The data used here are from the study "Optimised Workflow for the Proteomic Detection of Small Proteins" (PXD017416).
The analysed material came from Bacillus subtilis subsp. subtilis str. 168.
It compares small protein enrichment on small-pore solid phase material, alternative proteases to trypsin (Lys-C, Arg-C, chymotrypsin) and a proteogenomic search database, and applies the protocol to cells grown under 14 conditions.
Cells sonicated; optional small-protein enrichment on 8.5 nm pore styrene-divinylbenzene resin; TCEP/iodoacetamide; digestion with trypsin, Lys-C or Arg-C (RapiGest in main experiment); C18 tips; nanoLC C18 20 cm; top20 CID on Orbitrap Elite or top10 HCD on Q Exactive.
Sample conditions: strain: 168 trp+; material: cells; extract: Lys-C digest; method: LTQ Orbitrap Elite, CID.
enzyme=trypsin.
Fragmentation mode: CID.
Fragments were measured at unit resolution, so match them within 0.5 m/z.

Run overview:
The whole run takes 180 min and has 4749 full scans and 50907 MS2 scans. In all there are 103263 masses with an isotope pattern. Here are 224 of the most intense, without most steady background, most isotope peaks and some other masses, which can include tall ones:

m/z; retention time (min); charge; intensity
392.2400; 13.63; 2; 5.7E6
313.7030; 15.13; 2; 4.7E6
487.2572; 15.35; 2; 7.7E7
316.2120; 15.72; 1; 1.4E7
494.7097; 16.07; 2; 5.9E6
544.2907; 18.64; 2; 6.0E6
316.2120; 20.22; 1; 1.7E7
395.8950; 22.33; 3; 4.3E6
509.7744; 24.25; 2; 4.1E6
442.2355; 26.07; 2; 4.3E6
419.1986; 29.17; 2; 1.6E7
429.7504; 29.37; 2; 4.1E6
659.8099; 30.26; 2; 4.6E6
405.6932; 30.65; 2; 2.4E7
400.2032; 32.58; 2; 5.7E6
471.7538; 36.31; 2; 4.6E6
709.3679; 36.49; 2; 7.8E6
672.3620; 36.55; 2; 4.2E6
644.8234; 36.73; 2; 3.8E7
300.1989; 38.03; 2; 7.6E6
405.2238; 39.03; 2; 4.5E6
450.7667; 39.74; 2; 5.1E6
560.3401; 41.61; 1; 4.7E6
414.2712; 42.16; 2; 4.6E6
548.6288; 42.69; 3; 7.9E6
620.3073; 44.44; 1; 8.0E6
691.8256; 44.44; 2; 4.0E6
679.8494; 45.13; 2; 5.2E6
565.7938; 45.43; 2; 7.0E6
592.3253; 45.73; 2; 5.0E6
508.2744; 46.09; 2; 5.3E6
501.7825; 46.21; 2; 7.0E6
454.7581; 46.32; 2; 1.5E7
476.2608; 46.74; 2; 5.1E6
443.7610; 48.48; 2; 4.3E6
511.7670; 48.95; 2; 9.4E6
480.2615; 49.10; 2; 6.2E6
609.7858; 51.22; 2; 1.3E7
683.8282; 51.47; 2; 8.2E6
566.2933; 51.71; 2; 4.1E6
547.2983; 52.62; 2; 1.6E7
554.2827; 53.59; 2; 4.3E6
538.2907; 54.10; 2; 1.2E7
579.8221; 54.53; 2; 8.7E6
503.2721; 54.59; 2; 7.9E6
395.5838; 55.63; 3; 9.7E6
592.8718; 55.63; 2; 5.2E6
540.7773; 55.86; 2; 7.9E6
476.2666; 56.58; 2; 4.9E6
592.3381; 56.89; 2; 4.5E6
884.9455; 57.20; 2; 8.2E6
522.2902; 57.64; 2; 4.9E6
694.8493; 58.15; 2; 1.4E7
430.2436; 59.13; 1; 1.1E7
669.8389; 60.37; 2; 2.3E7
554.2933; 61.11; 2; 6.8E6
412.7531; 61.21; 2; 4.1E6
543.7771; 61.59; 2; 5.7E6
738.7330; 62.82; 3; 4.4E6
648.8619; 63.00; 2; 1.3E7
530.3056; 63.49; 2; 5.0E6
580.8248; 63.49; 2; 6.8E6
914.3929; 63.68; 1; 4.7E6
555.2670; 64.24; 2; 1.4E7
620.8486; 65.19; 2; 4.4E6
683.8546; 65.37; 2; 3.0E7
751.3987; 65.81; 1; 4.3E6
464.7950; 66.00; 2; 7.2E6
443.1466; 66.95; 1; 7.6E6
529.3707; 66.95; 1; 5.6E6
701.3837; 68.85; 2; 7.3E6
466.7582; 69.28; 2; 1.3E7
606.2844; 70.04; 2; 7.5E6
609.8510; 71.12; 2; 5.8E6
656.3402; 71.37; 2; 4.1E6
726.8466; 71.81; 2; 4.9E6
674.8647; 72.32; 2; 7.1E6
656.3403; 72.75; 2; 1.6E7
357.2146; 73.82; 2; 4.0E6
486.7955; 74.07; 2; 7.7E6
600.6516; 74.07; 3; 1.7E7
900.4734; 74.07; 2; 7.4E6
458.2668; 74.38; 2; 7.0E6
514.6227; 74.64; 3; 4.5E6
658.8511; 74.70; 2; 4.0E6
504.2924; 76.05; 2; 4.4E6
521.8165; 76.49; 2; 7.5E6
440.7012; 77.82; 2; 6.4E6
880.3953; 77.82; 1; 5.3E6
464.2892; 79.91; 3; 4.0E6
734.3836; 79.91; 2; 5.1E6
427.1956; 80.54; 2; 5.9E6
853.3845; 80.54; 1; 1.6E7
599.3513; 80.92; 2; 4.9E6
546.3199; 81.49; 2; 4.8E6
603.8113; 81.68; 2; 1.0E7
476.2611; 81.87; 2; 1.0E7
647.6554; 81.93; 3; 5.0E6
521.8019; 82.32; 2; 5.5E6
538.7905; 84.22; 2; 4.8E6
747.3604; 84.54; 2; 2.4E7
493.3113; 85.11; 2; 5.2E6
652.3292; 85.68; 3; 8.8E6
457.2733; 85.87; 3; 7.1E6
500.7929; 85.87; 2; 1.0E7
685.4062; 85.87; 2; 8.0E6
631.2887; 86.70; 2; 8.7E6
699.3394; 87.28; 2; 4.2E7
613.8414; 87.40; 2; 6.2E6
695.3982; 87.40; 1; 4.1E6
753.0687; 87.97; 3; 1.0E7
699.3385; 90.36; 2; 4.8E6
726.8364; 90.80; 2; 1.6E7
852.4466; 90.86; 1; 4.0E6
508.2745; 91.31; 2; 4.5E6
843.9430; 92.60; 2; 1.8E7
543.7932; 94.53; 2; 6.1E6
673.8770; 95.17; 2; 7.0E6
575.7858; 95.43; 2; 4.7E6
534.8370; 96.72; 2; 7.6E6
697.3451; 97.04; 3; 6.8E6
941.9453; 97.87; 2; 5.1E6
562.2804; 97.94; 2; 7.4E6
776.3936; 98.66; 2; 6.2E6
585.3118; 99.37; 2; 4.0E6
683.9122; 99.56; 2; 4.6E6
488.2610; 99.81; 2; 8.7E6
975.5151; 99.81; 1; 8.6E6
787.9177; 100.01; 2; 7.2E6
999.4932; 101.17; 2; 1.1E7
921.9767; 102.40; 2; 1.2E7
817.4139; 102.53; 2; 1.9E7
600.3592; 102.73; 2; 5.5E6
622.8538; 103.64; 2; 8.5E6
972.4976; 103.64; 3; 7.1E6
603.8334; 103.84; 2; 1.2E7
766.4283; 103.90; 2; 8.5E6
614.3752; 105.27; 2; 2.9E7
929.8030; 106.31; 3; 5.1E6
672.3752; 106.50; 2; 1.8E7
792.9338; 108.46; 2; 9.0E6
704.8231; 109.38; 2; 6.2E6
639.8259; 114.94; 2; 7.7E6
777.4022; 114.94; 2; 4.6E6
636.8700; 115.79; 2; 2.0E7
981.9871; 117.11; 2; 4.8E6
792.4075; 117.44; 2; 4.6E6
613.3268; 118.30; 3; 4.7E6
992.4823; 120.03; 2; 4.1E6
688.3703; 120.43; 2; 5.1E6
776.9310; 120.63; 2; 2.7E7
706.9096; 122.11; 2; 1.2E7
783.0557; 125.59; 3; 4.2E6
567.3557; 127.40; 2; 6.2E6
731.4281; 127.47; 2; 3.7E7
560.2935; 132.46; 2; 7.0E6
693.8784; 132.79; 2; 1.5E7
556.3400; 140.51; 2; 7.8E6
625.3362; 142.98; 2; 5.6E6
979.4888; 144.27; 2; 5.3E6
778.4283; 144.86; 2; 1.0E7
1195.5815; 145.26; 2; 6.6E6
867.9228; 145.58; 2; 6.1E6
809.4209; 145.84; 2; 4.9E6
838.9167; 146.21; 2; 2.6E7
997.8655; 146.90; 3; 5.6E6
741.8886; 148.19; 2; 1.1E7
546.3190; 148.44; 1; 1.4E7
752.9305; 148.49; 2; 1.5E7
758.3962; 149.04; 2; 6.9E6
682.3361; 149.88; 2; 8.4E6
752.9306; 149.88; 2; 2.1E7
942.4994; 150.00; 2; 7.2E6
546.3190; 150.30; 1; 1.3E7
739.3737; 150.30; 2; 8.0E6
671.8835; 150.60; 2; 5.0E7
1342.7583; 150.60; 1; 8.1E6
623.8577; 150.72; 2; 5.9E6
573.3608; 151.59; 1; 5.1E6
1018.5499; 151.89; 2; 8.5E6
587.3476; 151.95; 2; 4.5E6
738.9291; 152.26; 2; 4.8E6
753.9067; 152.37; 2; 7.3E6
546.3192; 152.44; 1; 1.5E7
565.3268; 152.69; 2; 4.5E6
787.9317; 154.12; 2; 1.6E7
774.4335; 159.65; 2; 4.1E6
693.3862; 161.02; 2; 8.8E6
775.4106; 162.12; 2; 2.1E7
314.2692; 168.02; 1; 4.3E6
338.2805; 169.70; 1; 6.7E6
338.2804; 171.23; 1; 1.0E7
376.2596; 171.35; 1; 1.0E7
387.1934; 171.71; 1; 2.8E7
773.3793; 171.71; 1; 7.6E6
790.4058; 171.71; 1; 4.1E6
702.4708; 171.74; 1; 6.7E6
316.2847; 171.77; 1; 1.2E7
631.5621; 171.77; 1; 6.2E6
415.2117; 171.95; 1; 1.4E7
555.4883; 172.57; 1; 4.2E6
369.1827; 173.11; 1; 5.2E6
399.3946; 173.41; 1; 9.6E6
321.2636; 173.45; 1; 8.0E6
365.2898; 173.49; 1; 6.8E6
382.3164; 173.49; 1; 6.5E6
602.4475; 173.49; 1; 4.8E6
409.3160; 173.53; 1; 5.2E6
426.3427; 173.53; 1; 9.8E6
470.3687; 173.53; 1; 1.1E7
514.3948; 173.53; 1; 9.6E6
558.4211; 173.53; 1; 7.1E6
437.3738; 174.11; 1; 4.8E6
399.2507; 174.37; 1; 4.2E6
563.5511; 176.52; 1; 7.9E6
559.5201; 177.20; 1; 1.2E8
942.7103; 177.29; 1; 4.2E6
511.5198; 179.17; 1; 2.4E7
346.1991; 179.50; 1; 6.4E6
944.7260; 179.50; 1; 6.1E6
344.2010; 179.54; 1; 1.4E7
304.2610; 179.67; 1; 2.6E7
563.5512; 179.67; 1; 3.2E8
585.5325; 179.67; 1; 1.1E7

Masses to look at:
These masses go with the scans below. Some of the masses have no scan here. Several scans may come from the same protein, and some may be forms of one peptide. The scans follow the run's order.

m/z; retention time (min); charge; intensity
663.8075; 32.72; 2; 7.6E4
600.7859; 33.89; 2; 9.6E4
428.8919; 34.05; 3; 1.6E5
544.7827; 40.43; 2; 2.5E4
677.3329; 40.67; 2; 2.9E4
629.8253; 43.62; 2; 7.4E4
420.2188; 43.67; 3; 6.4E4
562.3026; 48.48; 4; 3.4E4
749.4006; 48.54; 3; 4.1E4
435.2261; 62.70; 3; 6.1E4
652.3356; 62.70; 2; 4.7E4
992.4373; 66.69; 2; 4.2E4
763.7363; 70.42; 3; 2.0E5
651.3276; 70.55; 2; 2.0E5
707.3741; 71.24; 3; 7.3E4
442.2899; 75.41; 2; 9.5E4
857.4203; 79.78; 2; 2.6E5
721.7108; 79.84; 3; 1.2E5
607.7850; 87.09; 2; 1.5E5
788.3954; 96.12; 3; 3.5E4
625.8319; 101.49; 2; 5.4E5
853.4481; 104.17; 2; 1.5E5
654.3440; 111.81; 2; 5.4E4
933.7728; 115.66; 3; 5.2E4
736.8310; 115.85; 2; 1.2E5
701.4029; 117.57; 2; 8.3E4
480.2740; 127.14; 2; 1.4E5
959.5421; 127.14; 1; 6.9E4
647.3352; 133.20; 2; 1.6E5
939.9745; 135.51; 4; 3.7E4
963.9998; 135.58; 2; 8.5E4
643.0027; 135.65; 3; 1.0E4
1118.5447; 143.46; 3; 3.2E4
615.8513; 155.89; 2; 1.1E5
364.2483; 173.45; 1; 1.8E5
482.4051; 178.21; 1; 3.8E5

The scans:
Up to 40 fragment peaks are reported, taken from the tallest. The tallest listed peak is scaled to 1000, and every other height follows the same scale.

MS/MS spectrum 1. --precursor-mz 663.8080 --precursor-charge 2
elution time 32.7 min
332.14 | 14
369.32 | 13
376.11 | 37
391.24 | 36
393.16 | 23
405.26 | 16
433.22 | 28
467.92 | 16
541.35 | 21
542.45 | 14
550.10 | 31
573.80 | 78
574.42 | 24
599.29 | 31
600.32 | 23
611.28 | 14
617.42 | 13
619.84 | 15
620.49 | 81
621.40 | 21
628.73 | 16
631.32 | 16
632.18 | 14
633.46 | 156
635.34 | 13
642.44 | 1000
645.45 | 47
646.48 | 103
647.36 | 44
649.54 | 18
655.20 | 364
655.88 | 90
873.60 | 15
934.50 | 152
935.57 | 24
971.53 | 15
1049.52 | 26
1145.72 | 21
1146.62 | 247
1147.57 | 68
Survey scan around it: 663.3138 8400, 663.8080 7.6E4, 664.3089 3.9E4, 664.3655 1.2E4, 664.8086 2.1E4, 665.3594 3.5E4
Matched peaks: 433.22 -> y4+, 934.50 -> y8+, 1049.52 -> y9+ +D, 1146.62 -> y10+ +P, 573.80 -> y10++, 393.16 -> b3+ +(carb)-HPD, 655.20 -> prec-H2O++, 935.57 -> y8+ M+1, 1147.57 -> y10+ M+1
Interpretation: (carb)-HPDPQFEGQTK
Chance of being right: 0.90

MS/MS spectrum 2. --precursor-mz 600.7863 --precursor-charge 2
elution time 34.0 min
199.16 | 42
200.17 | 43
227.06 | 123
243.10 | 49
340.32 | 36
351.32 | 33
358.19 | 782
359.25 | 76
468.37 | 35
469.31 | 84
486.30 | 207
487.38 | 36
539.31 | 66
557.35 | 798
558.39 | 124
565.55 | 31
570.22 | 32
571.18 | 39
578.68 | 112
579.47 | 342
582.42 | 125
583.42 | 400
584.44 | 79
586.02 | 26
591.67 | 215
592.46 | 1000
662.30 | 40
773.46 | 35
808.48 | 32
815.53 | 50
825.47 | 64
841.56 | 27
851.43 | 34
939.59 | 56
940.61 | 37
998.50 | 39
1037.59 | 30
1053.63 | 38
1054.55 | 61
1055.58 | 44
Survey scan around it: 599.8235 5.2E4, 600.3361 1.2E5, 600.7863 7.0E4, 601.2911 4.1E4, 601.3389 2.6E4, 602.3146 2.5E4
Matched peaks: 539.31 -> y4+, 773.46 -> y6+ +YA, 200.17 -> b1+ +(carb)-R, 662.30 -> b5+, 825.47 -> b6+ +Y, 939.59 -> b7+ +N, 1054.55 -> b8+ +D, 358.19 -> y3-H2O+, 808.48 -> b6-NH3+, 1037.59 -> b8-NH3+, 591.67 -> prec-H2O++, 940.61 -> b7+ M+1, 1055.58 -> b8+ M+1
Interpretation: (carb)-RVEYAYNDK
Chance of being right: 0.70

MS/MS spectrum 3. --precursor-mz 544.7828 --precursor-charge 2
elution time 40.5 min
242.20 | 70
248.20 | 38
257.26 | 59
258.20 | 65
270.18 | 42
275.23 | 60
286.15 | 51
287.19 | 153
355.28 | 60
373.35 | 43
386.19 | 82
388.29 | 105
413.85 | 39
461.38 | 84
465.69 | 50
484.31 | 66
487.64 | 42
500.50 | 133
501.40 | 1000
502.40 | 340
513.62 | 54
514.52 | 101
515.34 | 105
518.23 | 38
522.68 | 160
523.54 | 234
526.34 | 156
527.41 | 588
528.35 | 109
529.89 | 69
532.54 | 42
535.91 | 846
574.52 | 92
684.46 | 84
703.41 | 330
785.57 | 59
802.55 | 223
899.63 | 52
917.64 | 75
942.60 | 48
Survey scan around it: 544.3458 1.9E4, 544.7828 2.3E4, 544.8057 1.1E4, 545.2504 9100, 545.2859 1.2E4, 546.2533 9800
Matched peaks: 248.20 -> y2+ +TK, 461.38 -> y4+ +NV, 574.52 -> y5+ +L, 703.41 -> y6+ +E, 802.55 -> y7+ +V, 917.64 -> y8+ +D, 287.19 -> b3+ +NGD, 386.19 -> b4+ +V, 515.34 -> b5+ +E, 942.60 -> b9+, 785.57 -> y7-NH3+, 899.63 -> y8-H2O+, 270.18 -> b3-NH3+, 535.91 -> prec-H2O++
Interpretation: NGDVELNVTK
Chance of being right: 0.99

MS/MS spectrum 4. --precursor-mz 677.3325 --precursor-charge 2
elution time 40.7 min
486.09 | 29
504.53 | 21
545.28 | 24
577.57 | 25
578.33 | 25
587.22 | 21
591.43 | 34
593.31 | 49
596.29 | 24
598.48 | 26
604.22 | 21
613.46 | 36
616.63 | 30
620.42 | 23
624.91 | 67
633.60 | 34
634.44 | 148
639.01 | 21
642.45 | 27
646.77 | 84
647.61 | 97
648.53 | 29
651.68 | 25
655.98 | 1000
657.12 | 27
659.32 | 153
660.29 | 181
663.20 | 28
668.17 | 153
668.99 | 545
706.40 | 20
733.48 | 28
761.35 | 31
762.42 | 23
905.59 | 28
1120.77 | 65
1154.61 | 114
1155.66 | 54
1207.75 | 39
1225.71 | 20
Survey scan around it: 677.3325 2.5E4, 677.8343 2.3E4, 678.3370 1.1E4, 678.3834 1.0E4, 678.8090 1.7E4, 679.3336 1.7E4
Matched peaks: 593.31 -> y6+, 706.40 -> y7+ +I, 1154.61 -> y11+, 761.35 -> b6+, 905.59 -> b8+ +GS, 1120.77 -> b10+ +TN, 1207.75 -> b11+ +S, 620.42 -> a5+, 733.48 -> a6+, 668.17 -> prec-H2O++, 1155.66 -> y11+ M+1
Interpretation: (carb)-RPGMYIGSTNSK
Chance of being right: 0.80

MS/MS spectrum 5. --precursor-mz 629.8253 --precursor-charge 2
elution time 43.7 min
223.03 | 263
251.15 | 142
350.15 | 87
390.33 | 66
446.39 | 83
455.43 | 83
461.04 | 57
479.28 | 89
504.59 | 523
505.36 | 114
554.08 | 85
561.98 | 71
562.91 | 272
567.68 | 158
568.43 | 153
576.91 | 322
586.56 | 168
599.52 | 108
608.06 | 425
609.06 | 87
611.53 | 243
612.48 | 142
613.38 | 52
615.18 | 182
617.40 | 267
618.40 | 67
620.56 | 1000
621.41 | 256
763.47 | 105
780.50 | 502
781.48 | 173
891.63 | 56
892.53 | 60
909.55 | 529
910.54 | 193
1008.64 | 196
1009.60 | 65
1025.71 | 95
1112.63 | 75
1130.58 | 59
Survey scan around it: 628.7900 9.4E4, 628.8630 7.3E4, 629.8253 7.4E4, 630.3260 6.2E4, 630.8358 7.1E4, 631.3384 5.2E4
Matched peaks: 390.33 -> y3+ +RSK, 617.40 -> y5+ +LN, 780.50 -> y6+ +Y, 909.55 -> y7+ +E, 455.43 -> y7++, 1008.64 -> y8+ +V, 586.56 -> y9++ +Y, 251.15 -> b2+ +SY, 350.15 -> b3+ +V, 479.28 -> b4+ +E, 1112.63 -> b9+, 763.47 -> y6-NH3+, 891.63 -> y7-H2O+, 892.53 -> y7-NH3+, 446.39 -> y7-H2O++, 223.03 -> a2+, 620.56 -> prec-H2O++, 618.40 -> y5+ M+1, 781.48 -> y6+ M+1, 910.54 -> y7+ M+1, 1009.60 -> y8+ M+1
Interpretation: SYVEYLNRSK
Chance of being right: 0.99

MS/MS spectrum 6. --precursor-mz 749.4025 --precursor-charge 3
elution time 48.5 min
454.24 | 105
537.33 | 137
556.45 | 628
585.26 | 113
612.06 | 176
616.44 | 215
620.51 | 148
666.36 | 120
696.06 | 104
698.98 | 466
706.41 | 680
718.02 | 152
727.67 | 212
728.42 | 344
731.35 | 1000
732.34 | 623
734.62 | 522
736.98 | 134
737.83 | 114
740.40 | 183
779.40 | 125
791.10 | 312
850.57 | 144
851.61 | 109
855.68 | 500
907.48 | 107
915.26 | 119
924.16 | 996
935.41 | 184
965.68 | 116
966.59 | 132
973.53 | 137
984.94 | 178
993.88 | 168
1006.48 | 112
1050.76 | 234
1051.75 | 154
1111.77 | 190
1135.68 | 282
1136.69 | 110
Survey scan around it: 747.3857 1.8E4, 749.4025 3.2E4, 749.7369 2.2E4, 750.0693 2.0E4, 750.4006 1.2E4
Matched peaks: 1111.77 -> y10+, 556.45 -> y10++, 698.98 -> y13++ +GVE, 734.62 -> y14++ +A, 791.10 -> y15++ +L, 855.68 -> y16++ +E, 924.16 -> y17++ +H, 973.53 -> y18++ +V, 537.33 -> b6+, 666.36 -> b7+ +E, 779.40 -> b8+ +L, 850.57 -> b9+ +A, 907.48 -> b10+ +G, 454.24 -> b10++, 1006.48 -> b11+ +V, 1135.68 -> b12+ +E, 993.88 -> b20++, 612.06 -> y11-H2O++, 915.26 -> y17-H2O++, 1050.76 -> b21++ or y20-H2O++, 1136.69 -> b12+ M+1
Interpretation: AGATVHELAGVEPNPRVSTVNK
Chance of being right: 0.99

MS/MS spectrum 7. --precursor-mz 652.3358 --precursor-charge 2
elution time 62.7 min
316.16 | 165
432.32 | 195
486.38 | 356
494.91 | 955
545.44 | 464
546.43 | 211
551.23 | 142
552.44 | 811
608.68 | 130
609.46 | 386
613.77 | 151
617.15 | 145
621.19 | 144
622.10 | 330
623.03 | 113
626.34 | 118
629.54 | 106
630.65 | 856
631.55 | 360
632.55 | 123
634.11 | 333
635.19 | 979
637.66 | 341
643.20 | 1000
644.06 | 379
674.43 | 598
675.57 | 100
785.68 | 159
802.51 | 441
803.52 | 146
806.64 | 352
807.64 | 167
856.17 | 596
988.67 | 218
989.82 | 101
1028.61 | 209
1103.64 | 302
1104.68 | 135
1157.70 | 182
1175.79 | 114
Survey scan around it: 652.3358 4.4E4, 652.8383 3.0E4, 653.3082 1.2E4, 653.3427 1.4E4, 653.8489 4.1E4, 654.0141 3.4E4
Matched peaks: 432.32 -> y3+ +REK, 545.44 -> y4+ +L, 674.43 -> y5+ +E, 802.51 -> y6+ +Q, 988.67 -> y7+ +W, 494.91 -> y7++, 1103.64 -> y8+ +D, 552.44 -> y8++, 316.16 -> b3+ +SLD, 1028.61 -> b8+, 1157.70 -> b9+ +E, 643.20 -> prec-H2O++, 546.43 -> y4+ M+1, 675.57 -> y5+ M+1, 803.52 -> y6+ M+1, 989.82 -> y7+ M+1, 1104.68 -> y8+ M+1
Interpretation: SLDWQELREK
Chance of being right: 0.99

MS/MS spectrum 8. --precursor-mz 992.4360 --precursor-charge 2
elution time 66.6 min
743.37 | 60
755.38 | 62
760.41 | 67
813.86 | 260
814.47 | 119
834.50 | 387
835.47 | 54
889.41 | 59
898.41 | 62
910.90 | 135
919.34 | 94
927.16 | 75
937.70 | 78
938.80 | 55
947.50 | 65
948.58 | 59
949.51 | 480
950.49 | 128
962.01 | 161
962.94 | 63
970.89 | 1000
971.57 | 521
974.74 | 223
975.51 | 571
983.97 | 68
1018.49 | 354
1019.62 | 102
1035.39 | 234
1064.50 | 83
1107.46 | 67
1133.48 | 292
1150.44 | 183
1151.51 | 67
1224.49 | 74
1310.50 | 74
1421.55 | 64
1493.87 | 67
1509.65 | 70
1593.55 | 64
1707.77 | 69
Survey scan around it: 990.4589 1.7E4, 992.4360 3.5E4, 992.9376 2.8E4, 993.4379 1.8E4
Matched peaks: 834.50 -> y7+, 949.51 -> y8+ +D, 1064.50 -> y9+ +D, 1224.49 -> y10+ +C(cam), 813.86 -> y13++ +FRV, 760.41 -> b6+, 1035.39 -> b8+ +C(cam)D, 1150.44 -> b9+ +D, 1310.50 -> b10+ +C(cam), 1509.65 -> b12+ +QA, 755.38 -> b12++, 919.34 -> b15++ +TNI, 743.37 -> b6-NH3+, 1018.49 -> b8-NH3+, 1133.48 -> b9-NH3+, 1421.55 -> b11-NH3+, 1593.55 -> b13-NH3+, 1707.77 -> b14-NH3+, 835.47 -> y7+ M+1, 950.49 -> y8+ M+1, 1019.62 -> b8-NH3+ M+1, 1151.51 -> b9+ M+1
Interpretation: (carb)-ANEFRVC(cam)DDC(cam)QATNIK
Chance of being right: 0.80

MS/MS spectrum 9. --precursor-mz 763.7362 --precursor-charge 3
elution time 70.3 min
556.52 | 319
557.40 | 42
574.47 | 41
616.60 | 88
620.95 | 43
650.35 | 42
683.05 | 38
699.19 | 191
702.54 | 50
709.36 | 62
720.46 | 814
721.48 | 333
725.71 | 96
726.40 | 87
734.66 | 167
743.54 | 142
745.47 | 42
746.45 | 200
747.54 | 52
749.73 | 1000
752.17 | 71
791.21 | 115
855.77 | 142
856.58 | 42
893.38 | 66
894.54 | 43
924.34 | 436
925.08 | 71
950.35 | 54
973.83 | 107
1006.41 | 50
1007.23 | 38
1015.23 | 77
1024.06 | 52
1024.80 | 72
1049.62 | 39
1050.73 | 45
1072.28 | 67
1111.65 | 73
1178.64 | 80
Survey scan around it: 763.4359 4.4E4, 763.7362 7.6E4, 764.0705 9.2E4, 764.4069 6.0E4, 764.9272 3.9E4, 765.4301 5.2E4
Against scan 6, this peptide measures about 43.00 Da heavier. Recurring here: scan 6's y10+, y10++, y13++, y14++, y15++, y16++, y17++ and y18++. Shifted by that mass: that scan's b7+ to 709.36, b9+ to 893.38, b10+ to 950.35, b11+ to 1049.62, b12+ to 1178.64.
Matched peaks: 1111.65 -> y10+, 556.52 -> y10++, 620.95 -> y11++ +E, 699.19 -> y13++ +GV, 734.66 -> y14++ +A, 791.21 -> y15++ +L, 855.77 -> y16++ +E, 924.34 -> y17++ +H, 616.60 -> y17+++, 973.83 -> y18++ +V, 1024.06 -> y19++ +T, 709.36 -> b7+, 893.38 -> b9+ +LA, 950.35 -> b10+ +G, 1049.62 -> b11+ +V, 1178.64 -> b12+ +E, 1072.28 -> b21++, 725.71 -> y21+++ or y14-H2O++, 894.54 -> b9+ M+1
Interpretation: (carb)-AGATVHELAGVEPNPRVSTVNK
Chance of being right: 0.75

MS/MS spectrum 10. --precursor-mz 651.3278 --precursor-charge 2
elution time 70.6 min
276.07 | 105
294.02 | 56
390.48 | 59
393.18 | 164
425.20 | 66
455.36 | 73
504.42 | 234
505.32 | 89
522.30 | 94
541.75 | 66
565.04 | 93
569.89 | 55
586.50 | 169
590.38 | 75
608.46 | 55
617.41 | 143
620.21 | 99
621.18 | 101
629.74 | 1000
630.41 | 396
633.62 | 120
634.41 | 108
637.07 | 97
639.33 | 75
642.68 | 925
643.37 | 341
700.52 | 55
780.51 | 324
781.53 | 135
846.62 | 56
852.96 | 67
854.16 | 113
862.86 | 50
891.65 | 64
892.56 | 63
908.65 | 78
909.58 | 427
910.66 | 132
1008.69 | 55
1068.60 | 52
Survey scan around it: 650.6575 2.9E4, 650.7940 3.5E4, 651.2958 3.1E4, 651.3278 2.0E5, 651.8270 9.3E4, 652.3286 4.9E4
Compared with scan 5, this peptide measures about 43.01 Da heavier. Recurring here: that scan's y3+, y5+, y6+, y7+, y7++, y8+ and y9++. Shifted by that mass: that scan's b3+ to 393.18, b4+ to 522.30.
Matched peaks: 390.48 -> y3+ +RSK, 504.42 -> y4+ +N, 617.41 -> y5+ +L, 780.51 -> y6+ +Y, 909.58 -> y7+ +E, 455.36 -> y7++, 1008.69 -> y8+ +V, 586.50 -> y9++ +Y, 393.18 -> b3+ +(carb)-SYV, 522.30 -> b4+ +E, 1068.60 -> b8+, 891.65 -> y7-H2O+, 276.07 -> b2-H2O+, 642.68 -> prec-H2O++, 505.32 -> y4+ M+1, 781.53 -> y6+ M+1, 910.66 -> y7+ M+1
Interpretation: (carb)-SYVEYLNRSK
Chance of being right: 0.85

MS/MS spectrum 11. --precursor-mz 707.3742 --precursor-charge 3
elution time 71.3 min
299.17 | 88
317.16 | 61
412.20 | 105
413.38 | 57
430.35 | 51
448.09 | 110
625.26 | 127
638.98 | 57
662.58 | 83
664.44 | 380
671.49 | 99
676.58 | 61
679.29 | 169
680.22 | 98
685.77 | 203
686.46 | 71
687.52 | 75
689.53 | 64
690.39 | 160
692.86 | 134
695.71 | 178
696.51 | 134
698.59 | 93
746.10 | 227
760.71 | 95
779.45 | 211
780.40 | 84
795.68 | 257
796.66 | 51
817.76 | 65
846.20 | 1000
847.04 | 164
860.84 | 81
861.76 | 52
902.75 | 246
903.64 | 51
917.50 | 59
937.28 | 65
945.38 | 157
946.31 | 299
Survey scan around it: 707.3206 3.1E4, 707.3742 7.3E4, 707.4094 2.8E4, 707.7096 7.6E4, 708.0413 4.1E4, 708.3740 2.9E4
Matched peaks: 779.45 -> y7+, 638.98 -> y12++, 746.10 -> y14++ +VD, 795.68 -> y15++ +V, 846.20 -> y16++ +T, 902.75 -> y17++ +I, 946.31 -> y18++ +S, 317.16 -> b3+ +DNS, 430.35 -> b4+ +I, 671.49 -> b13++, 664.44 -> y6-H2O+, 687.52 -> y13-H2O++, 299.17 -> b3-H2O+, 412.20 -> b4-H2O+, 662.58 -> b13-H2O++, 780.40 -> y7+ M+1
Interpretation: DNSITVVDNGRGIPVGIHEK
Chance of being right: 0.90

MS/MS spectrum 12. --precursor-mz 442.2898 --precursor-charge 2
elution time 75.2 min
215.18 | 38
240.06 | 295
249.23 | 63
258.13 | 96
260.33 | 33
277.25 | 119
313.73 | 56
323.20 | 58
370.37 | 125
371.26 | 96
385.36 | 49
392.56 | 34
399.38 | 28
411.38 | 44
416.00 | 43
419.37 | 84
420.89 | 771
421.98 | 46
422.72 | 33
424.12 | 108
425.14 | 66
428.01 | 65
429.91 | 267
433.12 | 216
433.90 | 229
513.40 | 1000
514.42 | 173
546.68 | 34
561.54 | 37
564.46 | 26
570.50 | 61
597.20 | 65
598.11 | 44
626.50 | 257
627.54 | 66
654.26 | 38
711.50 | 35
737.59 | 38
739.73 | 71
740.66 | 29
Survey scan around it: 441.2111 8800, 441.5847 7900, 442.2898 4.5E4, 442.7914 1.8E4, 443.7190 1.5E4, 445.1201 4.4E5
Matched peaks: 260.33 -> y2+ +LK, 513.40 -> y4+ +PR, 626.50 -> y5+ +L, 313.73 -> y5++, 370.37 -> y6++ +L, 258.13 -> b2+ +(carb)-TL, 371.26 -> b3+ +L, 737.59 -> b6+ +PRL, 399.38 -> y3-NH3+, 240.06 -> b2-H2O+, 433.12 -> prec-H2O++, 514.42 -> y4+ M+1, 627.54 -> y5+ M+1
Interpretation: (carb)-TLLPRLK
Chance of being right: 0.85

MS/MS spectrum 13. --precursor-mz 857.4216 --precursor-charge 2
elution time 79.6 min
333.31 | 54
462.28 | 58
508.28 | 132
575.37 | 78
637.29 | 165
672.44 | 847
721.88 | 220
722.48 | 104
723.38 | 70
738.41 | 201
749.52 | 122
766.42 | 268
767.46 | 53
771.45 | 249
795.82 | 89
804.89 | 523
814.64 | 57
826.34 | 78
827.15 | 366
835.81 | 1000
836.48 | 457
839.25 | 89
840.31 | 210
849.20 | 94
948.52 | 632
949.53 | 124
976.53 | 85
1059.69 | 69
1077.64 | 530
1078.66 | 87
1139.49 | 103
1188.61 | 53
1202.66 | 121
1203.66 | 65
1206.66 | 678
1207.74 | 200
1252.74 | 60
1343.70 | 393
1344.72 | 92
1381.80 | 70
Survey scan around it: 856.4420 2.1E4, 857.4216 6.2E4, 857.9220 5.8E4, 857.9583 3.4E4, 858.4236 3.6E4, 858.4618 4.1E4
Matched peaks: 333.31 -> y3+ +GEK, 462.28 -> y4+ +E, 575.37 -> y5+ +I, 738.41 -> y6+ +Y, 948.52 -> y8+ +PI, 1077.64 -> y9+ +E, 1206.66 -> y10+ +E, 1343.70 -> y11+ +H, 672.44 -> y11++, 721.88 -> y12++ +V, 771.45 -> y13++ +V, 508.28 -> b4+, 637.29 -> b5+ +E, 766.42 -> b6+ +E, 976.53 -> b8+ +PI, 1139.49 -> b9+ +Y, 1252.74 -> b10+ +I, 1381.80 -> b11+ +E, 1059.69 -> y9-H2O+, 1188.61 -> y10-H2O+, 767.46 -> b6+ M+1, 949.53 -> y8+ M+1, 1078.66 -> y9+ M+1, 1207.74 -> y10+ M+1, 1344.72 -> y11+ M+1
Interpretation: (carb)-EVVHEEPIYIEGEK
Chance of being right: 0.85

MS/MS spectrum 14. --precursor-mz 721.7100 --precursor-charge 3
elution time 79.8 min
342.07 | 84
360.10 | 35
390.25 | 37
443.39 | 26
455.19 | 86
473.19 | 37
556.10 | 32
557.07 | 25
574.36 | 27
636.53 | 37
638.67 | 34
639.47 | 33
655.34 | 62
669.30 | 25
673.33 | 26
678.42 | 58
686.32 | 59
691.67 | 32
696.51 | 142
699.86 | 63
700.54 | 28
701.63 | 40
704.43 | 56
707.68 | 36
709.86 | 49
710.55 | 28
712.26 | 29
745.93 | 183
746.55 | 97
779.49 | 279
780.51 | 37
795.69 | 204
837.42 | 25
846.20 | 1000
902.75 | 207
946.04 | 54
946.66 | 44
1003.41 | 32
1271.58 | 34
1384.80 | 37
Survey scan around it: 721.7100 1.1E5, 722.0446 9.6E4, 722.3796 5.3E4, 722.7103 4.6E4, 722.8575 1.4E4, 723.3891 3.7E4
Against scan 11, this peptide measures about 43.01 Da heavier. Shared peaks include scan 11's y7+, y14++, y15++, y16++, y17++ and y18++. Shifted by that mass: that scan's b3+ to 360.10, b4+ to 473.19.
Matched peaks: 779.49 -> y7+, 390.25 -> y7++, 696.51 -> y13++, 745.93 -> y14++ +V, 795.69 -> y15++ +V, 846.20 -> y16++ +T, 902.75 -> y17++ +I, 946.04 -> y18++ +S, 360.10 -> b3+ +(carb)-DNS, 473.19 -> b4+ +I, 574.36 -> b5+ +T, 673.33 -> b6+ +V, 1271.58 -> b12+, 636.53 -> b12++, 1384.80 -> b13+ +I, 455.19 -> b4-H2O+, 655.34 -> b6-H2O+, 342.07 -> b3-H2O+ or y6++, 780.51 -> y7+ M+1
Interpretation: (carb)-DNSITVVDNGRGIPVGIHEK
Chance of being right: 0.85

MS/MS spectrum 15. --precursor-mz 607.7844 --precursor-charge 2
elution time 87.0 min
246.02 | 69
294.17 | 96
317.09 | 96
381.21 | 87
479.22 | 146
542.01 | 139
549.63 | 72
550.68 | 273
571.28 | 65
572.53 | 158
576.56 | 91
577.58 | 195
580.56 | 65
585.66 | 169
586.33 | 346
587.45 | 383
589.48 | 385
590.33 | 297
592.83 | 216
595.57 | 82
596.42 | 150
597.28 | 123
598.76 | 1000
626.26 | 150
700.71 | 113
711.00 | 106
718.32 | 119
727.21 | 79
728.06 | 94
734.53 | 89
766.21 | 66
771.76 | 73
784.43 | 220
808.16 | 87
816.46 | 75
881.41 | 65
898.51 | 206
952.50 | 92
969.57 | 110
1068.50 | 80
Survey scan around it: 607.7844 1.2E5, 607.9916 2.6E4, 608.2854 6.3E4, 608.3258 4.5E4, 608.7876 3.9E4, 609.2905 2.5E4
Matched peaks: 294.17 -> y2+ +FK, 479.22 -> y4+ +GQ, 626.26 -> y5+ +F, 727.21 -> y6+ +T, 784.43 -> y7+ +G, 898.51 -> y8+ +N, 969.57 -> y9+ +A, 550.68 -> y10++ +M, 246.02 -> b2+ +(carb)-AM, 317.09 -> b3+ +A, 589.48 -> b6+ +NGT, 1068.50 -> b10+, 766.21 -> y7-H2O+, 881.41 -> y8-NH3+, 952.50 -> y9-NH3+, 571.28 -> b6-H2O+, 718.32 -> b7-H2O+, 598.76 -> prec-H2O++
Interpretation: (carb)-AMANGTFGQFK
Chance of being right: 0.85

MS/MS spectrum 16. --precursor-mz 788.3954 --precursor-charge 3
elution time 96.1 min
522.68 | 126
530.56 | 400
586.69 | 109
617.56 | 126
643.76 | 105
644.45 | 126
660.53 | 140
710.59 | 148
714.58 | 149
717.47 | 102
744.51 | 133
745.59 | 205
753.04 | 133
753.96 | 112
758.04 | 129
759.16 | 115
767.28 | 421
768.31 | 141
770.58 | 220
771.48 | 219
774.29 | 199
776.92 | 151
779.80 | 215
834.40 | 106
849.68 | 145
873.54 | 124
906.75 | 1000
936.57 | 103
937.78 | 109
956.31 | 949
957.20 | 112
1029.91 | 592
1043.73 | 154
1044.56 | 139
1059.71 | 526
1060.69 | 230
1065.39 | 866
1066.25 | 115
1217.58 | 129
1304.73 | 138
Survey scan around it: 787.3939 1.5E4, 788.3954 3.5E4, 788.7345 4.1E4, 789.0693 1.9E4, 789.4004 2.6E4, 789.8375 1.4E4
Matched peaks: 1059.71 -> y9+, 530.56 -> y9++, 1217.58 -> y11+ +SA, 714.58 -> y13++ +PL, 849.68 -> y15++ +NR, 906.75 -> y16++ +N, 956.31 -> y17++ +V, 1029.91 -> y18++ +F, 1065.39 -> y19++ +A, 710.59 -> y19+++, 936.57 -> b8+, 1304.73 -> b12+, 617.56 -> b11++ or y5+, 1060.69 -> y9+ M+1
Interpretation: SFAFVNNRPLSAPTEDELIDK
Chance of being right: 0.90

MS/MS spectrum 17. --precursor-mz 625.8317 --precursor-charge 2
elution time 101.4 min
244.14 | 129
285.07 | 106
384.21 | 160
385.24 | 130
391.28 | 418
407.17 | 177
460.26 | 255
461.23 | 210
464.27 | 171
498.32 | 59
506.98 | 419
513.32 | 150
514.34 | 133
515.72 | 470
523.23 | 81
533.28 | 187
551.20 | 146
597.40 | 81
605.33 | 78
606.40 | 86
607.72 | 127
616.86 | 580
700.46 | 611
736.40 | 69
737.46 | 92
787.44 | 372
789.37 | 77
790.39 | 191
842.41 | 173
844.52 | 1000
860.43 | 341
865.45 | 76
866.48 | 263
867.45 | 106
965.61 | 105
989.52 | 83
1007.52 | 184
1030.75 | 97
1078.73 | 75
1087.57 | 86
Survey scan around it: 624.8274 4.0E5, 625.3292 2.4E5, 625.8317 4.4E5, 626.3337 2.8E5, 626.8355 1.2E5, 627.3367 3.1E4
Matched peaks: 244.14 -> y2+ +PK, 391.28 -> y3+ +F, 700.46 -> y6+ +PLV, 787.44 -> y7+ +S, 844.52 -> y8+ +G, 515.72 -> y9++ +W, 1087.57 -> y10+ +G, 407.17 -> b3+ +YGW, 464.27 -> b4+ +G, 551.20 -> b5+ +S, 860.43 -> b8+ +PLV, 1007.52 -> b9+ +F, 506.98 -> y9-H2O++, 533.28 -> b5-H2O+, 842.41 -> b8-H2O+, 989.52 -> b9-H2O+, 523.23 -> a5+, 616.86 -> prec-H2O++
Interpretation: YGWGSPLVFPK
Chance of being right: 0.99

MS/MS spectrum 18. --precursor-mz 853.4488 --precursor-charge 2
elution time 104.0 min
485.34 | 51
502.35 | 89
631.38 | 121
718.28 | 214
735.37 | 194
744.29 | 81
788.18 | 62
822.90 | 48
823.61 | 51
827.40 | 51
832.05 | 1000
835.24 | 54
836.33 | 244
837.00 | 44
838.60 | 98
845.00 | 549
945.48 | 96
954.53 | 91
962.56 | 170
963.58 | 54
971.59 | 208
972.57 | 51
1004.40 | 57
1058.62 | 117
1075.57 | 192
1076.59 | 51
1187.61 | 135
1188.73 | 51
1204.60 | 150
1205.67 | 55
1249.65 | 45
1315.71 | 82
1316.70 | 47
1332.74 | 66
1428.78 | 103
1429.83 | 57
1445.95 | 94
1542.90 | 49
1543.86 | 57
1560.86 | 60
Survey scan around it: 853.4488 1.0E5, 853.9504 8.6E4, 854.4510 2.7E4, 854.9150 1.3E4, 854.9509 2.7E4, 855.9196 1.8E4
Matched peaks: 502.35 -> y4+, 631.38 -> y5+ +E, 744.29 -> y6+ +I, 971.59 -> y8+ +QV, 1249.65 -> y10+ +YD, 735.37 -> b6+, 962.56 -> b8+ +QV, 1075.57 -> b9+ +I, 1204.60 -> b10+ +E, 1332.74 -> b11+ +Q, 1445.95 -> b12+ +L, 485.34 -> y4-NH3+, 954.53 -> y8-NH3+, 718.28 -> b6-NH3+, 945.48 -> b8-NH3+, 1058.62 -> b9-NH3+, 1187.61 -> b10-NH3+, 1315.71 -> b11-NH3+, 1428.78 -> b12-NH3+, 1542.90 -> b13-NH3+, 963.58 -> b8+ M+1, 972.57 -> y8+ M+1, 1076.59 -> b9+ M+1, 1188.73 -> b10-NH3+ M+1, 1205.67 -> b10+ M+1, 1316.70 -> b11-NH3+ M+1, 1429.83 -> b12-NH3+ M+1, 1543.86 -> b13-NH3+ M+1
Interpretation: (carb)-RSGLYDQVIEQLNK
Chance of being right: 0.80

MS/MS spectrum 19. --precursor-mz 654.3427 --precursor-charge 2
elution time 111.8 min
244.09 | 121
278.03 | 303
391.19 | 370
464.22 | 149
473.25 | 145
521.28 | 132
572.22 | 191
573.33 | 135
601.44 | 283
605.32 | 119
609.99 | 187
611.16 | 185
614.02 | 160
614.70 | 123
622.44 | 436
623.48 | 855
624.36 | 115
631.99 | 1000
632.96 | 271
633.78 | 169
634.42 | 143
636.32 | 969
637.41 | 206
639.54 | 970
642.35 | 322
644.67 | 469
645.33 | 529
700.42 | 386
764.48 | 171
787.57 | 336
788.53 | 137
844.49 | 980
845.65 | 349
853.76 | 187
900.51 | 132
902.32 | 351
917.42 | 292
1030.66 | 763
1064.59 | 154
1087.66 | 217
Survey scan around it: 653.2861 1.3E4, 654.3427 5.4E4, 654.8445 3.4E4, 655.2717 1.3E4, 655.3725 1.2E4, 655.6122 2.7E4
Compared with scan 17, the neutral mass is about 57.02 Da heavier. Shared peaks include scan 17's y2+, y3+, y6+, y7+, y8+ and y10+. Shifted by that mass: that scan's b3+ to 464.22, b4+ to 521.28, b8+ to 917.42, b9+ to 1064.59.
Matched peaks: 244.09 -> y2+ +PK, 391.19 -> y3+ +F, 700.42 -> y6+ +PLV, 787.57 -> y7+ +S, 844.49 -> y8+ +G, 1030.66 -> y9+ +W, 1087.66 -> y10+ +G, 278.03 -> b2+ +(cam)-YG, 464.22 -> b3+ +W, 521.28 -> b4+ +G, 917.42 -> b8+, 1064.59 -> b9+ +F, 473.25 -> y4-NH3+, 645.33 -> prec-H2O++, 788.53 -> y7+ M+1, 845.65 -> y8+ M+1
Interpretation: (cam)-YGWGSPLVFPK
Chance of being right: 0.75

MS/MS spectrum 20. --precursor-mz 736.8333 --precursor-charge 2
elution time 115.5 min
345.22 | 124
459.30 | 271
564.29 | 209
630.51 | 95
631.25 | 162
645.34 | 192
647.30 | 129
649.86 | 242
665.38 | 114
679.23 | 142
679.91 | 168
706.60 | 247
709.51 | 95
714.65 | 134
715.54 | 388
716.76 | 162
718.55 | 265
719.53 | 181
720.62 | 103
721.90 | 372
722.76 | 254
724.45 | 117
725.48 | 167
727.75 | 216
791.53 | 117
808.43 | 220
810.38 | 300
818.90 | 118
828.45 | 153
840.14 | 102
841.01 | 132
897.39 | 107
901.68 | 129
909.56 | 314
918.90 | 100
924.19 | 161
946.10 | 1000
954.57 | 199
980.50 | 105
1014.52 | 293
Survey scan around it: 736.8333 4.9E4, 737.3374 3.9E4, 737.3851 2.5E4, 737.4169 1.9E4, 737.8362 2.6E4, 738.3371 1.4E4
Matched peaks: 345.22 -> y3+ +PTK, 459.30 -> y4+ +N, 645.34 -> y5+ +W, 808.43 -> y6+ +Y, 909.56 -> y7+ +T, 649.86 -> y10++ +QNF, 564.29 -> b4+, 665.38 -> b5+ +T, 828.45 -> b6+ +Y, 1014.52 -> b7+ +W, 647.30 -> b5-H2O+, 810.38 -> b6-H2O+, 727.75 -> prec-H2O++
Interpretation: (carb)-MQNFTYWNPTK
Chance of being right: 0.90

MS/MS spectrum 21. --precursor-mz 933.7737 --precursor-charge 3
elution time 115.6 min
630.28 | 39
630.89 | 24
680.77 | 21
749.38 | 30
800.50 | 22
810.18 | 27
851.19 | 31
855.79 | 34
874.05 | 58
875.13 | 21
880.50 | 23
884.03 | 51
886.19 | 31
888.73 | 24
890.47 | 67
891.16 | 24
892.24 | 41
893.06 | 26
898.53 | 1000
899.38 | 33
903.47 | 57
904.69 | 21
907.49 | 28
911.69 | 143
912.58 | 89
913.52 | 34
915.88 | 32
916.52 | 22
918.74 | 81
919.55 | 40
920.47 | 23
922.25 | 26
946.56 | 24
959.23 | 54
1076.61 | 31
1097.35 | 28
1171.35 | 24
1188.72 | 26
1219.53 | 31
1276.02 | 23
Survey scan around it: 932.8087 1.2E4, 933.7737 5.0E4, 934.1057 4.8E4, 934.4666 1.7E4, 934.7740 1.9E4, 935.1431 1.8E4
Matched peaks: 749.38 -> y9+, 911.69 -> b16++, 1219.53 -> b23++
Interpretation: (carb)-LADC(cam)SSKDPSISELYIVEGDSAGGSAK
Chance of being right: 0.35

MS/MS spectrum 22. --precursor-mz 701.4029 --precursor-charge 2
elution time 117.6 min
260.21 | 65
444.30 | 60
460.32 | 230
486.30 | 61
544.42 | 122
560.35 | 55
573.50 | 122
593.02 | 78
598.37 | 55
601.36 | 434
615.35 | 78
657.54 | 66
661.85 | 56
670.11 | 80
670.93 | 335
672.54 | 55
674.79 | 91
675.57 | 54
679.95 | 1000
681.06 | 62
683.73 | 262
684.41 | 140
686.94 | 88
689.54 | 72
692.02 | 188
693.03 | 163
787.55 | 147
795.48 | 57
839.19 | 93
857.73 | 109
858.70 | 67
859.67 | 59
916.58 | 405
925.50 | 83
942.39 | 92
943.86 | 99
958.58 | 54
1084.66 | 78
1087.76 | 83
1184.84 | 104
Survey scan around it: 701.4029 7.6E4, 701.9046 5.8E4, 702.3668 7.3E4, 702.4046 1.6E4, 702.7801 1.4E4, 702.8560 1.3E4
Matched peaks: 260.21 -> y2+ +LK, 460.32 -> y4+ +SI, 573.50 -> y5+ +L, 672.54 -> y6+ +V, 787.55 -> y7+ +D, 916.58 -> y8+ +E, 1087.76 -> y9+ +K(carb), 544.42 -> y9++, 601.36 -> y10++ +N, 486.30 -> b4+, 615.35 -> b5+ +E, 942.39 -> b8+ +DVL, 598.37 -> b5-NH3+, 925.50 -> b8-NH3+
Interpretation: SLNK(carb)EDVLSILK
Chance of being right: 0.90

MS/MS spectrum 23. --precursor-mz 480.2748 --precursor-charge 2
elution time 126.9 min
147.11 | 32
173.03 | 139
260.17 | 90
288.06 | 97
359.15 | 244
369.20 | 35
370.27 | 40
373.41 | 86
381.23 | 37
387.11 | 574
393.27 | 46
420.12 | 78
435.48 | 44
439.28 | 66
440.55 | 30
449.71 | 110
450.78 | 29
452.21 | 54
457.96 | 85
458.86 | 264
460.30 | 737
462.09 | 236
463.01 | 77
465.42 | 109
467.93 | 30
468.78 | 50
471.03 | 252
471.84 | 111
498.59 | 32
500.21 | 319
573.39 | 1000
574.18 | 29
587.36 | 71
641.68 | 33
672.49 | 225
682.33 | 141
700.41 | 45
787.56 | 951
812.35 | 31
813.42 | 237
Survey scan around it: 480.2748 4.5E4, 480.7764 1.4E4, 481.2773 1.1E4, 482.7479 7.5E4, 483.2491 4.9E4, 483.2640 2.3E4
Compared with scan 22, this peptide measures about 442.26 Da lighter. Recurring here: scan 22's y2+, y4+, y5+, y6+ and y7+. Shifted by that mass: that scan's b5+ to 173.03 (b1+ here), b8+ to 500.21 (b4+ here).
Matched peaks: 147.11 -> y1+ +K, 260.17 -> y2+ +L, 373.41 -> y3+ +I, 460.30 -> y4+ +S, 573.39 -> y5+ +L, 672.49 -> y6+ +V, 787.56 -> y7+ +D, 173.03 -> b1+ +(carb)-E, 288.06 -> b2+ +D, 387.11 -> b3+ +V, 500.21 -> b4+ +L, 587.36 -> b5+ +S, 700.41 -> b6+ +I, 813.42 -> b7+ +L, 369.20 -> b3-H2O+, 682.33 -> b6-H2O+, 359.15 -> a3+, 471.03 -> prec-H2O++
Interpretation: (carb)-EDVLSILK
Chance of being right: 0.90

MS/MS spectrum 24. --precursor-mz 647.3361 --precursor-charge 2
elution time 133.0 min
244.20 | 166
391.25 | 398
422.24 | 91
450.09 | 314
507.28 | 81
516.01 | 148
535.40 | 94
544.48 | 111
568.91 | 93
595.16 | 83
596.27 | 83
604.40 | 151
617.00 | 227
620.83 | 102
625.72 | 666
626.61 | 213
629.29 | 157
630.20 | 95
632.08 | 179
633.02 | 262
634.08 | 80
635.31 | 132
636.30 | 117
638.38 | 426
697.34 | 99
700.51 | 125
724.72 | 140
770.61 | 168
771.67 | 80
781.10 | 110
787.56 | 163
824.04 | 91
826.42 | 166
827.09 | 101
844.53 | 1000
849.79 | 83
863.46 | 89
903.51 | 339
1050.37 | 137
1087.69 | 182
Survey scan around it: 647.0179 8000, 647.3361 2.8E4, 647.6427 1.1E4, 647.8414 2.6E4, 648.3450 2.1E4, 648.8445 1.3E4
Compared with scan 17, this peptide measures about 43.01 Da heavier. The peaks in common include scan 17's y2+, y3+, y6+, y7+, y8+, y9++ and y10+. Shifted by that mass: scan 17's b3+ to 450.09, b4+ to 507.28, b8+ to 903.51.
Matched peaks: 244.20 -> y2+ +PK, 391.25 -> y3+ +F, 700.51 -> y6+ +PLV, 787.56 -> y7+ +S, 844.53 -> y8+ +G, 516.01 -> y9++ +W, 1087.69 -> y10+ +G, 544.48 -> y10++, 450.09 -> b3+ +(carb)-YGW, 507.28 -> b4+ +G, 903.51 -> b8+, 422.24 -> a3+, 638.38 -> prec-H2O++
Interpretation: (carb)-YGWGSPLVFPK
Chance of being right: 0.85

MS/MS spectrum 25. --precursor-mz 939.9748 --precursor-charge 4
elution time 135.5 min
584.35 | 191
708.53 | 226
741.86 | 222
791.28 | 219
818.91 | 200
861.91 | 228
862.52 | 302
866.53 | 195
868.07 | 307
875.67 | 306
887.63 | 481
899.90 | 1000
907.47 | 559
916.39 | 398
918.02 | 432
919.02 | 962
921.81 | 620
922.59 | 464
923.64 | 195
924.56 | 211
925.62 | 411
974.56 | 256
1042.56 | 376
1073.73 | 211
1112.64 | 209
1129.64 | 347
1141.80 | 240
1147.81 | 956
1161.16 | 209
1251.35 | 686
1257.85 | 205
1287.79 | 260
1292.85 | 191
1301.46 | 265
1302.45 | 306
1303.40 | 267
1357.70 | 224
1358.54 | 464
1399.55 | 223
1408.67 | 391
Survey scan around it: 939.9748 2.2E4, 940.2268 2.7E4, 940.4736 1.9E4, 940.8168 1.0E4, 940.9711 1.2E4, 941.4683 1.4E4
Matched peaks: nothing assigned
Interpretation: unknown

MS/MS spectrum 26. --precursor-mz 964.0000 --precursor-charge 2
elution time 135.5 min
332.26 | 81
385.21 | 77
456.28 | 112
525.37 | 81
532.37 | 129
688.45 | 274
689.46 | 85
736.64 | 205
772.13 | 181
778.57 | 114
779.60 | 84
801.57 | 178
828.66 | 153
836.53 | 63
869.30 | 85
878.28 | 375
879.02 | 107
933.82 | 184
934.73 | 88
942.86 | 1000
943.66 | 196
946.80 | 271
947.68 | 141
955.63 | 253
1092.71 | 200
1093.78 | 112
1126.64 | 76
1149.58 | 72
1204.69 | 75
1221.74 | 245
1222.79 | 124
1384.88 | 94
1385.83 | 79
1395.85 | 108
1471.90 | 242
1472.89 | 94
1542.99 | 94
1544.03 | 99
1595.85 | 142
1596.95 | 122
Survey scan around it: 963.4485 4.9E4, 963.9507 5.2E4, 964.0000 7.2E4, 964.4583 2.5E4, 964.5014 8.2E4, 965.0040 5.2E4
Matched peaks: 332.26 -> y3+ +GQK, 532.37 -> y5+ +SL, 801.57 -> y7+ +LR, 1092.71 -> y9+ +QY, 1221.74 -> y10+ +E, 1384.88 -> y11+ +Y, 1471.90 -> y12+ +S, 736.64 -> y12++, 1542.99 -> y13+ +A, 772.13 -> y13++, 828.66 -> y14++ +L, 878.28 -> y15++ +V, 385.21 -> b3+ +(carb)-EVL, 456.28 -> b4+ +A, 1126.64 -> b9+, 1395.85 -> b11+ +LR, 1595.85 -> b13+ +SL, 1204.69 -> y10-NH3+, 525.37 -> b5-H2O+, 688.45 -> y6+ or b6-H2O+, 1093.78 -> y9+ M+1, 1222.79 -> y10+ M+1, 1385.83 -> y11+ M+1, 1472.89 -> y12+ M+1, 1544.03 -> y13+ M+1, 1596.95 -> b13+ M+1
Interpretation: (carb)-EVLASYEQYLRSLGQK
Chance of being right: 0.90

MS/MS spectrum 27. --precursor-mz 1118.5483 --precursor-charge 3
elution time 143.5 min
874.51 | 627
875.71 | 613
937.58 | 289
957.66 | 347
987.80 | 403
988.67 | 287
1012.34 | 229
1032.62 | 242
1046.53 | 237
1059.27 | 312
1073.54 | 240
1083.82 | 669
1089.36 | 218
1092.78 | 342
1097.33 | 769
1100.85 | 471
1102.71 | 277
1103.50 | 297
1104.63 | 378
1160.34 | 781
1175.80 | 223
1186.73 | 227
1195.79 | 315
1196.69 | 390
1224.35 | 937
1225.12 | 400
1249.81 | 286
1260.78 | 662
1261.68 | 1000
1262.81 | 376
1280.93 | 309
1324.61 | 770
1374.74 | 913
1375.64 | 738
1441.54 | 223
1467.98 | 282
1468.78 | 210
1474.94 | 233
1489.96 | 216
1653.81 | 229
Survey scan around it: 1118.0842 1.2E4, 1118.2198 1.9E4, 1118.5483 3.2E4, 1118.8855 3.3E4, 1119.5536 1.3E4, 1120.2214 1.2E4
Matched peaks: 1032.62 -> y9+, 1261.68 -> y11+ +ND, 1160.34 -> y20++, 1195.79 -> y21++ +A, 1224.35 -> y22++ +G, 1280.93 -> y23++ +L, 1324.61 -> y24++ +S, 1467.98 -> y26++ +WT, 1046.53 -> b19++, 1102.71 -> y19-H2O++, 1186.73 -> y21-H2O++, 1103.50 -> b20++ or a11+, 1374.74 -> y12+ or y25++, 1262.81 -> y11+ M+1
Interpretation: LSAFWTSLGAPNRLADYDINDEQLDTIADK picked at isotope +1
Chance of being right: 0.60
Lower-ranked matches: LSAFWTSLGAPNRLADYDIN(deam)DEQLDTIADK, 0.15; LSAFWTSLGAPNRLADYDINDEQ(deam)LDTIADK, 0.05

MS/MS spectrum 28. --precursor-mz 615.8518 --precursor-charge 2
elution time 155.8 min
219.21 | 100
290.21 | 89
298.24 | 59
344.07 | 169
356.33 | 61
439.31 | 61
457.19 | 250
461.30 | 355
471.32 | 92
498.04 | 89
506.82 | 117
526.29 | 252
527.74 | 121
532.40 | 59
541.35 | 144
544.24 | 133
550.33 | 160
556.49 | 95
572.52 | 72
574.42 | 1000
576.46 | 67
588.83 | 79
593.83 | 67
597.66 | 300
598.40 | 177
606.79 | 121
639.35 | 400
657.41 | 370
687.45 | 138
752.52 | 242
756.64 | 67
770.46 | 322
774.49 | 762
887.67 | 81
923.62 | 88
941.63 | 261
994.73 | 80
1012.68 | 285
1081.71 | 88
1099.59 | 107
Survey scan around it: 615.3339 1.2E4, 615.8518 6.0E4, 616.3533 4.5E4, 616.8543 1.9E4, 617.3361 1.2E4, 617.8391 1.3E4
Matched peaks: 219.21 -> y2+ +SL, 290.21 -> y3+ +A, 461.30 -> y4+ +K(carb), 574.42 -> y5+ +L, 687.45 -> y6+ +I, 774.49 -> y7+ +S, 887.67 -> y8+ +L, 344.07 -> b3+ +EDV, 457.19 -> b4+ +L, 544.24 -> b5+ +S, 657.41 -> b6+ +I, 770.46 -> b7+ +L, 941.63 -> b8+ +K(carb), 471.32 -> b8++, 1012.68 -> b9+ +A, 506.82 -> b9++, 1099.59 -> b10+ +S, 550.33 -> b10++, 756.64 -> y7-H2O+, 439.31 -> b4-H2O+, 526.29 -> b5-H2O+, 639.35 -> b6-H2O+, 752.52 -> b7-H2O+, 923.62 -> b8-H2O+, 1081.71 -> b10-H2O+, 606.79 -> prec-H2O++
Interpretation: EDVLSILK(carb)ASL
Chance of being right: 0.90

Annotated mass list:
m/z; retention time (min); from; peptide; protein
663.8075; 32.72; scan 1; (carb)-HPDPQFEGQTK; gyrB
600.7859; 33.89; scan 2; (carb)-RVEYAYNDK (uncertain); gyrB, if the peptide is right
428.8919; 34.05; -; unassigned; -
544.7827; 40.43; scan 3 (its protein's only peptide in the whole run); NGDVELNVTK; ypmS (rests on one peptide)
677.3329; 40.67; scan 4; (carb)-RPGMYIGSTNSK (uncertain); gyrB, if the peptide is right
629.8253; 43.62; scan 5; SYVEYLNRSK; gyrB
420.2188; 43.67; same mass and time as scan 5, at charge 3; SYVEYLNRSK; gyrB
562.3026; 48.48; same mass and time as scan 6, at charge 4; AGATVHELAGVEPNPRVSTVNK; yugJ
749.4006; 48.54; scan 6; AGATVHELAGVEPNPRVSTVNK; yugJ
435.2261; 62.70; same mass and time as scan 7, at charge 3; SLDWQELREK; ypoC
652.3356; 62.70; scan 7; SLDWQELREK; ypoC
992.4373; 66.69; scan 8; (carb)-ANEFRVC(cam)DDC(cam)QATNIK (uncertain); ywzC, if the peptide is right
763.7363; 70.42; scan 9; (carb)-AGATVHELAGVEPNPRVSTVNK (uncertain); yugJ, if the peptide is right
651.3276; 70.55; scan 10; (carb)-SYVEYLNRSK; gyrB
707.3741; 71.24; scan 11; DNSITVVDNGRGIPVGIHEK; gyrB
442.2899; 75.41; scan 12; (carb)-TLLPRLK; ywzC
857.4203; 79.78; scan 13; (carb)-EVVHEEPIYIEGEK; gyrB
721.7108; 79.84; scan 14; (carb)-DNSITVVDNGRGIPVGIHEK; gyrB
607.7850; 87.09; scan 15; (carb)-AMANGTFGQFK; yugJ
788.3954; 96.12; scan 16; SFAFVNNRPLSAPTEDELIDK; ywzC
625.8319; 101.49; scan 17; YGWGSPLVFPK; yugJ
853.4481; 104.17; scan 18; (carb)-RSGLYDQVIEQLNK (uncertain); yugJ, if the peptide is right
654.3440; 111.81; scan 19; (cam)-YGWGSPLVFPK (uncertain); yugJ, if the peptide is right
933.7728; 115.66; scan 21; (carb)-LADC(cam)SSKDPSISELYIVEGDSAGGSAK (only a guess); gyrB, if the peptide is right
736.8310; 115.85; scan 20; (carb)-MQNFTYWNPTK; yugJ
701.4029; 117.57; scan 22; SLNK(carb)EDVLSILK; yugJ
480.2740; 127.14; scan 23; (carb)-EDVLSILK; yugJ
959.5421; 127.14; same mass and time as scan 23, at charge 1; (carb)-EDVLSILK; yugJ
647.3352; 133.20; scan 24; (carb)-YGWGSPLVFPK; yugJ
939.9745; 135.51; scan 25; unassigned; -
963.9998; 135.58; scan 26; (carb)-EVLASYEQYLRSLGQK; ypoC
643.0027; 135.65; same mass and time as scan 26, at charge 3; (carb)-EVLASYEQYLRSLGQK; ypoC
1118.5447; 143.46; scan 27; LSAFWTSLGAPNRLADYDINDEQLDTIADK picked at isotope +1 (uncertain); yugJ, if the peptide is right
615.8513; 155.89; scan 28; EDVLSILK(carb)ASL; yugJ
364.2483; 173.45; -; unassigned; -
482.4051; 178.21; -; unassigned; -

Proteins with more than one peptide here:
- Scans 1, 5, 10, 11, 13 and 14: 4 peptides of DNA gyrase subunit B (gyrB, P05652). These scans cover residues 68-87, 228-251 and 331-341 of its 638 residues. Scans 2, 4 and 21 may belong here too.
- Scans 6, 15, 17, 20, 22, 23, 24 and 28: 7 peptides of Probable NADH-dependent butanol dehydrogenase 1 (yugJ, O05239). These scans cover residues 1-11, 58-79, 161-171 and 362-387 of its 387 residues. Scans 9, 18, 19 and 27 may belong here too.
- Scans 7 and 26: 2 peptides of Uncharacterized protein YpoC (ypoC, P39789). These scans cover residues 6-21 and 107-116 of its 164 residues.
- Scans 12 and 16: 2 peptides of UPF0741 protein YwzC (ywzC, O32280). These scans cover residues 18-24 and 47-67 of its 74 residues. Scan 8 may belong here too.